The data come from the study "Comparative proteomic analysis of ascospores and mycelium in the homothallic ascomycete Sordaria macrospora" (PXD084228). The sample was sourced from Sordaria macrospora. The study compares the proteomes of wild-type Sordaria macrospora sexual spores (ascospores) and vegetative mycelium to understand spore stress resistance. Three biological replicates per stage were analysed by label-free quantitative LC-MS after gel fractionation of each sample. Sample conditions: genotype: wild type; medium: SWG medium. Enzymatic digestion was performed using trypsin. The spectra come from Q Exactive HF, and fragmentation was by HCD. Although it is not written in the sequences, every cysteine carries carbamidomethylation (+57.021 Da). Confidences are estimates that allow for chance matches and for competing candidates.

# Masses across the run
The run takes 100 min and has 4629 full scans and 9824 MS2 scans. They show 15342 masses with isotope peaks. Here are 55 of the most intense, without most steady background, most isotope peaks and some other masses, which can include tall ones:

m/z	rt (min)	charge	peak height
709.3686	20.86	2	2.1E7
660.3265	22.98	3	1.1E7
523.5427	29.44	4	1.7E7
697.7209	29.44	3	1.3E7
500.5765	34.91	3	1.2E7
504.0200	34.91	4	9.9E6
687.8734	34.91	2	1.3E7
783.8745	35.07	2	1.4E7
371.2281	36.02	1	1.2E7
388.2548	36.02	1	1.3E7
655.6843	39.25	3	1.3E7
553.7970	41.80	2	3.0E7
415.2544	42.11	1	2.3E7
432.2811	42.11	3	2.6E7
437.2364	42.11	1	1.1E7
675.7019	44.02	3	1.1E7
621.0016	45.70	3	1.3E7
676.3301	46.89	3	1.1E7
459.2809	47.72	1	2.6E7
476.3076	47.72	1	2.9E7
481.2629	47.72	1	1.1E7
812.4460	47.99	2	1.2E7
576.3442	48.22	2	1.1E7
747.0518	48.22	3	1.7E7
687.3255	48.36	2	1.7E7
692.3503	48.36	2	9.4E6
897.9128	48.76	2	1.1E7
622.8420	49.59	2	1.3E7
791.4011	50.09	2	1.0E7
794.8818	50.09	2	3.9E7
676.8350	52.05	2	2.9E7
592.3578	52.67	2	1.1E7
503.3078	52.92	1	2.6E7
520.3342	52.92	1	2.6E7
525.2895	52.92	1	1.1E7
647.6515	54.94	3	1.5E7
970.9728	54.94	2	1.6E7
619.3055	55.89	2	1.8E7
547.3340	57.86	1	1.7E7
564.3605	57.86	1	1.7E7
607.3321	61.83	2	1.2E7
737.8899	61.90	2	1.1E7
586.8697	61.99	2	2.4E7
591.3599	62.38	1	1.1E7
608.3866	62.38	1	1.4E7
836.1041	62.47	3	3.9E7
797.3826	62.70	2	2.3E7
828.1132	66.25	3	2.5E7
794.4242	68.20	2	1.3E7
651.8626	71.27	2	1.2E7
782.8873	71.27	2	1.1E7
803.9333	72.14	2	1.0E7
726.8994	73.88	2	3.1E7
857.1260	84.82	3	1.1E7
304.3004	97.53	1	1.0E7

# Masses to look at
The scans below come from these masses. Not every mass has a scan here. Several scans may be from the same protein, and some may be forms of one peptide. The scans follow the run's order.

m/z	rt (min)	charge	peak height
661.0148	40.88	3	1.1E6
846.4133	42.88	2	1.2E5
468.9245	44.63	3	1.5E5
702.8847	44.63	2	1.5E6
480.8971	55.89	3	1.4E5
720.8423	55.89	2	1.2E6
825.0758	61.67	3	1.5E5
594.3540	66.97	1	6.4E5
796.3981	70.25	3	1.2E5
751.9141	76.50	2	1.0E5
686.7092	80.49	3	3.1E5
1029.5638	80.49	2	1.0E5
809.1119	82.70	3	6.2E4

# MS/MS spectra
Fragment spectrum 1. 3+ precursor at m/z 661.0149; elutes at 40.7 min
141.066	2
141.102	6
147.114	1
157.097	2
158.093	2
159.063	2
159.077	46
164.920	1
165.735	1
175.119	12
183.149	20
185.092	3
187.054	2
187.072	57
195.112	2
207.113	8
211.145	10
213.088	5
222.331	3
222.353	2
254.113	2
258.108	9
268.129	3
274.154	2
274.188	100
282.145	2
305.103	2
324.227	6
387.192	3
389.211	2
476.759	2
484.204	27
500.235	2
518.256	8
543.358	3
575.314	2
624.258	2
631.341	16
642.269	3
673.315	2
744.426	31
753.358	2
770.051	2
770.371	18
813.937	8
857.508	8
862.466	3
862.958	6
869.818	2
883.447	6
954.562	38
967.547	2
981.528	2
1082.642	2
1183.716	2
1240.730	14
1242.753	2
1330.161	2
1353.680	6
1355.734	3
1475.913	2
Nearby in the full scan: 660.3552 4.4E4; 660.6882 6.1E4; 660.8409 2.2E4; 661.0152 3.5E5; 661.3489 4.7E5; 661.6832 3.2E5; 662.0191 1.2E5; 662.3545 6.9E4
Fragment assignments: 175.119 (y1 +R); 274.188 (y2 +V); 389.211 (y3 +D); 195.112 (y3^2); 518.256 (y4 +E); 631.341 (y5 +I); 744.426 (y6 +L); 857.508 (y7 +I); 954.562 (y8 +P); 1082.642 (y9 +K); 1183.716 (y10 +T); 1240.730 (y11 +G); 1355.734 (y12 +N[Deamidated]); 813.937 (y15^2 +PSS); 862.466 (y16^2 +P); 575.314 (y16^3); 187.072 (b2 +DA); 258.108 (b3 +A); 158.093 (y1-17); 159.077 (a2); 157.097 (PS-28 internal); 183.149 (PI-28 internal); 185.092 (PS internal); 211.145 (PI internal); 282.145 (PPS internal); 324.227 (PIL internal); 484.204 (PPSSN[Deamidated] internal)
First choice: DAAPPSSN[Deamidated]GTKPILIEDVR
Posterior probability: 95%
From: Uncharacterized protein (SMACR_12071, A0A8S8ZY69)

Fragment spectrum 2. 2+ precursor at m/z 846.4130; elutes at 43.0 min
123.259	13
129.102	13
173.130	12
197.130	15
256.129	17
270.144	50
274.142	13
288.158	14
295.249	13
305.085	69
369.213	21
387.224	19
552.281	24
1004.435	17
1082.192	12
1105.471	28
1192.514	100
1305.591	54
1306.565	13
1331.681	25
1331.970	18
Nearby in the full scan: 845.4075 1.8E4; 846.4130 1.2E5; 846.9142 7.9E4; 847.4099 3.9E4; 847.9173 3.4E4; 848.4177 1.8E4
Fragment assignments: 552.281 (y4); 1004.435 (y8); 1105.471 (y9 +T); 1192.514 (y10 +S); 1305.591 (y11 +L); 288.158 (b3 +ISS); 387.224 (b4 +V); 270.144 (b3-18); 369.213 (b4-18); 173.130 (a2); 256.129 (SSV-18 internal); 274.142 (SSV internal)
First choice: ISSVLSTSYSDTEFR
Posterior probability: 90%
From: Conserved oligomeric Golgi complex subunit 6 (SMACR_08311, A0A8S8ZN61)

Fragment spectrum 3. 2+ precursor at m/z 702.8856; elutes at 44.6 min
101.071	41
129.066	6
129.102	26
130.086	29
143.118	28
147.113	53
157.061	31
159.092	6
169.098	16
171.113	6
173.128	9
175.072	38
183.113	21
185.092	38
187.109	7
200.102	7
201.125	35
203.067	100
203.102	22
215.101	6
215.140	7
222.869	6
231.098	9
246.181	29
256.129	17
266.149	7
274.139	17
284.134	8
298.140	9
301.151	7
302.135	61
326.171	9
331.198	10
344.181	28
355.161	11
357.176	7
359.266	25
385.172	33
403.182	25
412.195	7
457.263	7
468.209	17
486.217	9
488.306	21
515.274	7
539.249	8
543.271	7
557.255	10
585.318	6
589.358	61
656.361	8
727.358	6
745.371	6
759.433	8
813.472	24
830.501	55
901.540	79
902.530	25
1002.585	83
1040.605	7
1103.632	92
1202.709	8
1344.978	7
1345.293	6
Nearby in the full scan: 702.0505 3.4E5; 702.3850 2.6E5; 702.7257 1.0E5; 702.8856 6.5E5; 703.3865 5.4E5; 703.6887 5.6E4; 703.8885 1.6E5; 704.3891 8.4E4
Fragment assignments: 147.113 (y1 +K); 246.181 (y2 +V); 359.266 (y3 +L); 488.306 (y4 +E); 589.358 (y5 +T); 830.501 (y7 +QI); 901.540 (y8 +A); 1002.585 (y9 +T); 1103.632 (y10 +T); 1202.709 (y11 +V); 203.067 (b2 +SD); 302.135 (b3 +V); 403.182 (b4 +T); 129.102 (y1-18); 130.086 (y1-17); 813.472 (y7-17); 385.172 (b4-18); 486.217 (b5-18); 557.255 (b6-18); 175.072 (a2); 274.139 (a3); 173.128 (VT-28 internal); 183.113 (VT-18 internal); 185.092 (TT-18 internal); 187.109 (DV-28 internal); 200.102 (AQ internal); 201.125 (VT internal); 203.102 (TT internal); 215.101 (DV internal); 215.140 (IT internal); 231.098 (TE internal); 301.151 (TAQ internal); 326.171 (ITE-18 internal); 344.181 (ITE internal); 101.071 (imm(Q))
First choice: SDVTTAQITELVK
Posterior probability: 99%
From: Uncharacterized protein (SMACR_12071, A0A8S8ZY69)

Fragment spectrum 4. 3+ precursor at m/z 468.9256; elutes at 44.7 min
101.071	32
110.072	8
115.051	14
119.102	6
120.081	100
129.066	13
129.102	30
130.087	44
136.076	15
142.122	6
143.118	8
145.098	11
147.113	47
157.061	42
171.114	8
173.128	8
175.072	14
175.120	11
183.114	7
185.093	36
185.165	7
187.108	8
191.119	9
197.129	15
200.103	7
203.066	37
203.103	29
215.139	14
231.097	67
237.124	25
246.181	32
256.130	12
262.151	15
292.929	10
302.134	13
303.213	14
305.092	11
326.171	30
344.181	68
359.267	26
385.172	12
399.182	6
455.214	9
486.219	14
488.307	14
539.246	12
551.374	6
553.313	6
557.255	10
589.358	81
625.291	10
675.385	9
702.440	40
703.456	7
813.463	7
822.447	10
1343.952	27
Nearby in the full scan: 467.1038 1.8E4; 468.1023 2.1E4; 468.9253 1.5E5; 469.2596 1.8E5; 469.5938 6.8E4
The same neutral mass as scan 3, at another charge and at about the same time. Shared peaks include that scan's b2, b3, y1, y2, y3, y4 and y5.
Fragment assignments: 147.113 (y1 +K); 246.181 (y2 +V); 359.267 (y3 +L); 488.307 (y4 +E); 589.358 (y5 +T); 702.440 (y6 +I); 203.066 (b2 +SD); 302.134 (b3 +V); 129.102 (y1-18); 130.087 (y1-17); 385.172 (b4-18); 486.219 (b5-18); 557.255 (b6-18); 175.072 (a2); 326.171 (ITE-18 internal); 344.181 (ITE internal); 101.071 (imm(Q))
First choice: SDVTTAQITELVK
Posterior probability: 99%
From: Uncharacterized protein (SMACR_12071, A0A8S8ZY69)

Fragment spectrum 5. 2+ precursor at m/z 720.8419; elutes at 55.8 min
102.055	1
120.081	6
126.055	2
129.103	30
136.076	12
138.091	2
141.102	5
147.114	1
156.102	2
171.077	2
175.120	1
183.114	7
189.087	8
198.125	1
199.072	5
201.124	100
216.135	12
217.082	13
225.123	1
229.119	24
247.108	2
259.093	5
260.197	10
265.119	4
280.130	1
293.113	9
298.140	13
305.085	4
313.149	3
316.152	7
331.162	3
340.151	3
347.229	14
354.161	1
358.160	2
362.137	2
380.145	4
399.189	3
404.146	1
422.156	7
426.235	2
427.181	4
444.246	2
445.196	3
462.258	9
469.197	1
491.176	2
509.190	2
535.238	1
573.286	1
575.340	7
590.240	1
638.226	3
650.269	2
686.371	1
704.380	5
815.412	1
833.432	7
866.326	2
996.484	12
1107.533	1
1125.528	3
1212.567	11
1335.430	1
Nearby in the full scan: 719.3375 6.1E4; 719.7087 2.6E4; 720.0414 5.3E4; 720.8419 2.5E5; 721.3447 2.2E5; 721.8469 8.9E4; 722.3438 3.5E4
Fragment assignments: 260.197 (y2 +KL); 347.229 (y3 +S); 462.258 (y4 +D); 575.340 (y5 +L); 704.380 (y6 +E); 833.432 (y7 +E); 996.484 (y8 +Y); 1125.528 (y9 +E); 1212.567 (y10 +S); 229.119 (b2 +DL); 316.152 (b3 +S); 445.196 (b4 +E); 866.326 (b7 +YEE); 444.246 (y4-18); 686.371 (y6-18); 815.412 (y7-18); 1107.533 (y9-18); 298.140 (b3-18); 427.181 (b4-18); 590.240 (b5-18); 201.124 (a2); 189.087 (SE-28 internal); 198.125 (SK-18 internal); 199.072 (SE-18 internal); 216.135 (SK internal); 217.082 (SE internal); 259.093 (EE internal); 265.119 (EY-28 internal); 293.113 (EY internal); 313.149 (DSK-18 internal); 331.162 (DSK internal); 340.151 (ELD-18 internal); 358.160 (ELD internal); 362.137 (SEY-18 internal); 380.145 (SEY internal); 404.146 (EYE-18 internal); 422.156 (EYE internal); 509.190 (SEYE internal); 535.238 (YEEL internal); 102.055 (imm(E)); 136.076 (imm(Y))
First choice: DLSEYEELDSKL
Posterior probability: 99%
From: Uncharacterized protein (SMACR_12071, A0A8S8ZY69)

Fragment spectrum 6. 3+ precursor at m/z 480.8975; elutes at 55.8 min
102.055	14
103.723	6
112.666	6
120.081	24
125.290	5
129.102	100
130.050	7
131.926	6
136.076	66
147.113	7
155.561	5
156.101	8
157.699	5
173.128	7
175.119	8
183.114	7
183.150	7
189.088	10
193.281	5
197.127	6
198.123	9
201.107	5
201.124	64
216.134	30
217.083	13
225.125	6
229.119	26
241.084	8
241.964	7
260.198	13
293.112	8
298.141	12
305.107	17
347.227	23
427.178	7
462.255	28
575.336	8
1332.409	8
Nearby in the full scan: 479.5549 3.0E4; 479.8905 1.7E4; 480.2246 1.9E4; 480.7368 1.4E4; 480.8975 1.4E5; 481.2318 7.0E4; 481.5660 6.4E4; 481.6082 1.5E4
Same neutral mass as scan 5, at another charge and at about the same time. Recurring here: scan 5's b2, y2, y3, y4 and y5.
Fragment assignments: 260.198 (y2 +KL); 347.227 (y3 +S); 462.255 (y4 +D); 575.336 (y5 +L); 229.119 (b2 +DL); 298.141 (b3-18); 427.178 (b4-18); 201.124 (a2); 189.088 (SE-28 internal); 198.123 (SK-18 internal); 216.134 (SK internal); 217.083 (SE internal); 293.112 (EY internal); 102.055 (imm(E)); 136.076 (imm(Y))
First choice: DLSEYEELDSKL
Posterior probability: 90%
From: Uncharacterized protein (SMACR_12071, A0A8S8ZY69)

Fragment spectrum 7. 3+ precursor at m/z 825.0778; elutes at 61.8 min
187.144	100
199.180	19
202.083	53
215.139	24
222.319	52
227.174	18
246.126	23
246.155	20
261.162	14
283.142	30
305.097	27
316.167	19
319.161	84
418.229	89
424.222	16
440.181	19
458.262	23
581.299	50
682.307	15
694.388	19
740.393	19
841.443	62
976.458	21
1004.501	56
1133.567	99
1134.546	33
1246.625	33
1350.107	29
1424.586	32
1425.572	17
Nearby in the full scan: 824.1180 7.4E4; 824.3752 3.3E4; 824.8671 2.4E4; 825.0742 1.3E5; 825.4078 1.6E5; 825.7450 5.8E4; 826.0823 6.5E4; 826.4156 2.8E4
Fragment assignments: 319.161 (y3 +GDK); 418.229 (y4 +V); 581.299 (y5 +Y); 694.388 (y6 +L); 841.443 (y7 +F); 1004.501 (y8 +Y); 1133.567 (y9 +E); 1246.625 (y10 +I); 215.139 (b2 +TL); 458.262 (b4 +KD); 740.393 (b7 +PAN); 187.144 (a2); 261.162 (FL internal); 283.142 (PAN internal); 424.222 (YFL internal); 440.181 (EYF internal)
First choice: TLKDPANVNNCIEYFLYVGDK
Posterior probability: 99%
From: Uncharacterized protein (SMACR_12071, A0A8S8ZY69)

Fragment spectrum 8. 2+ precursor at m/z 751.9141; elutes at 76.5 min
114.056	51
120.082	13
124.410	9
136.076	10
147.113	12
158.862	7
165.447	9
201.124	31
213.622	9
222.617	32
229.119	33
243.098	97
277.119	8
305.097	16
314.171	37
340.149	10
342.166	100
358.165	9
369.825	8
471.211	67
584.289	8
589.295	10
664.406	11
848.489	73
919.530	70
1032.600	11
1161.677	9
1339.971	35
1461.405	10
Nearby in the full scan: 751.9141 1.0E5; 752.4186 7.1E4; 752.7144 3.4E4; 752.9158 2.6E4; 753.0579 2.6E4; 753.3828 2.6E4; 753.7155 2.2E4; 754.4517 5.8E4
Fragment assignments: 147.113 (y1 +K); 664.406 (y6); 848.489 (y8 +PS); 919.530 (y9 +A); 1032.600 (y10 +I); 114.056 (b1 +[Acetyl]-A); 243.098 (b2 +E); 342.166 (b3 +V); 471.211 (b4 +E); 584.289 (b5 +I); 314.171 (a3); 201.124 (TV internal); 229.119 (EV internal); 589.295 (PSFGTV internal); 120.082 (imm(F))
First choice: [Acetyl]-AEVEIAPSFGTVLK
Posterior probability: 99%
From: Protein BZZ1 (SMACR_03228, A0A8S8ZU97)

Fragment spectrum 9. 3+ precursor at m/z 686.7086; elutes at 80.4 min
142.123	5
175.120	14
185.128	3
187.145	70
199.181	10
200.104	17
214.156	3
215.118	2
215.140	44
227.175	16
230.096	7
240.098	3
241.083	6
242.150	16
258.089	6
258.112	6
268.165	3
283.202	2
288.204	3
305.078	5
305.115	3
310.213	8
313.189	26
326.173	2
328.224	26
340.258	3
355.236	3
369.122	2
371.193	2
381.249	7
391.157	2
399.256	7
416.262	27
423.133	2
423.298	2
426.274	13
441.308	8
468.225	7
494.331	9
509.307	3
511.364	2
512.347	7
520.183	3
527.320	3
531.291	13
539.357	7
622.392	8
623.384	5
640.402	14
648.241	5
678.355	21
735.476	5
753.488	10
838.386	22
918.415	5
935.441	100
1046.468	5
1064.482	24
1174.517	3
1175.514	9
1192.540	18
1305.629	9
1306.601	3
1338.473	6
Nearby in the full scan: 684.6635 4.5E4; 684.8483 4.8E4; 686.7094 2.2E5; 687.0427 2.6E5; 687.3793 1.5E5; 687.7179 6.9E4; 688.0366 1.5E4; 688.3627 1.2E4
Fragment assignments: 175.120 (y1 +R); 288.204 (y2 +L); 416.262 (y3 +Q); 531.291 (y4 +D); 678.355 (y5 +F); 838.386 (y6 +C); 935.441 (y7 +P); 468.225 (y7^2); 1064.482 (y8 +E); 1192.540 (y9 +Q); 1305.629 (y10 +L); 215.140 (b2 +TL); 328.224 (b3 +L); 441.308 (b4 +L); 512.347 (b5 +A); 640.402 (b6 +Q); 753.488 (b7 +I); 918.415 (y7-17); 1046.468 (y8-18); 1175.514 (y9-17); 310.213 (b3-18); 423.298 (b4-18); 494.331 (b5-18); 622.392 (b6-18); 623.384 (b6-17); 735.476 (b7-18); 187.145 (a2); 185.128 (LA internal); 199.181 (LL-28 internal); 200.104 (AQ internal); 214.156 (QI-28 internal); 227.175 (LL internal); 230.096 (PC-28 internal); 242.150 (QI internal); 258.089 (PC internal); 313.189 (LAQ internal); 340.258 (LLL internal); 355.236 (QIL internal); 371.193 (LQE internal); 423.133 (CFD internal); 426.274 (LLAQ internal); 520.183 (PCFD internal); 648.241 (PCFDQ internal)
First choice: TLLLAQILQEPCFDQLR
Posterior probability: 99%
From: Uncharacterized protein (SMACR_12071, A0A8S8ZY69)

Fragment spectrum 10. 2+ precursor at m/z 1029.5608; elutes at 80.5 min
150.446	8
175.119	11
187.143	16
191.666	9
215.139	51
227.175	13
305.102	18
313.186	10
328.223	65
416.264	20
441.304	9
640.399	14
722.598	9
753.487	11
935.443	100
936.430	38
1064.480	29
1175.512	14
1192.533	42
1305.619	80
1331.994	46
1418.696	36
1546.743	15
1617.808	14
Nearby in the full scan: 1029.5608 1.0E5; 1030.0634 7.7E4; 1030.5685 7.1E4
Same neutral mass as scan 9, at another charge and at about the same time. Shared peaks include scan 9's b6, b7, y1, y3, y7, y8, y9 and y10.
Fragment assignments: 175.119 (y1 +R); 416.264 (y3 +QL); 935.443 (y7); 1064.480 (y8 +E); 1192.533 (y9 +Q); 1305.619 (y10 +L); 1418.696 (y11 +I); 1546.743 (y12 +Q); 1617.808 (y13 +A); 215.139 (b2 +TL); 328.223 (b3 +L); 441.304 (b4 +L); 640.399 (b6 +AQ); 753.487 (b7 +I); 1175.512 (y9-17); 187.143 (a2); 227.175 (LL internal); 313.186 (LAQ internal)
First choice: TLLLAQILQEPCFDQLR
Posterior probability: 99%
From: Uncharacterized protein (SMACR_12071, A0A8S8ZY69)

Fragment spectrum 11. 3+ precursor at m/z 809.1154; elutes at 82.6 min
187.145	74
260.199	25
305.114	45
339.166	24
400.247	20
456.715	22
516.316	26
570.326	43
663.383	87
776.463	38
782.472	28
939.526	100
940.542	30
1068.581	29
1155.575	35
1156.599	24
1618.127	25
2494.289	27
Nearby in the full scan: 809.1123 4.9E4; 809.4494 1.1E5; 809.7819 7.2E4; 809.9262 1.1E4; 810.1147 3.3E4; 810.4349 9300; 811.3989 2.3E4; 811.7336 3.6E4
Fragment assignments: 260.199 (y2 +IK); 516.316 (y4 +QQ); 663.383 (y5 +F); 776.463 (y6 +L); 939.526 (y7 +Y); 1068.581 (y8 +E); 570.326 (b5); 782.472 (b7 +LV); 187.145 (a2)
First choice: TLQNILVVGGFGASEYLFQQIK
Posterior probability: 90%
From: Uncharacterized protein (SMACR_01267, A0A8S9A063)

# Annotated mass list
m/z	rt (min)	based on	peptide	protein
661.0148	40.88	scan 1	DAAPPSSN[Deamidated]GTKPILIEDVR	Uncharacterized protein (A0A8S8ZY69)
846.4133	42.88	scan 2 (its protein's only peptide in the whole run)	ISSVLSTSYSDTEFR	Conserved oligomeric Golgi complex subunit 6 (A0A8S8ZN61) (rests on one peptide)
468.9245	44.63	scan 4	SDVTTAQITELVK	Uncharacterized protein (A0A8S8ZY69)
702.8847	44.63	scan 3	SDVTTAQITELVK	Uncharacterized protein (A0A8S8ZY69)
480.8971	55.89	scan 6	DLSEYEELDSKL	Uncharacterized protein (A0A8S8ZY69)
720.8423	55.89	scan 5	DLSEYEELDSKL	Uncharacterized protein (A0A8S8ZY69)
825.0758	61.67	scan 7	TLKDPANVNNCIEYFLYVGDK	Uncharacterized protein (A0A8S8ZY69)
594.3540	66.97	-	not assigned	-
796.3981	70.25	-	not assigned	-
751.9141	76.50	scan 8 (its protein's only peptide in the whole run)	[Acetyl]-AEVEIAPSFGTVLK	Protein BZZ1 (A0A8S8ZU97) (rests on one peptide)
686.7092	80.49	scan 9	TLLLAQILQEPCFDQLR	Uncharacterized protein (A0A8S8ZY69)
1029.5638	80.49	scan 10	TLLLAQILQEPCFDQLR	Uncharacterized protein (A0A8S8ZY69)
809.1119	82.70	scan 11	TLQNILVVGGFGASEYLFQQIK	Uncharacterized protein (A0A8S9A063)

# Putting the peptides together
- Scans 1, 3, 4, 5, 6, 7, 9 and 10: 5 peptides of Uncharacterized protein (SMACR_12071, A0A8S8ZY69). These scans cover residues 966-986, 995-1011, 1151-1163, 1232-1250 and 1267-1278 of its 1278 residues.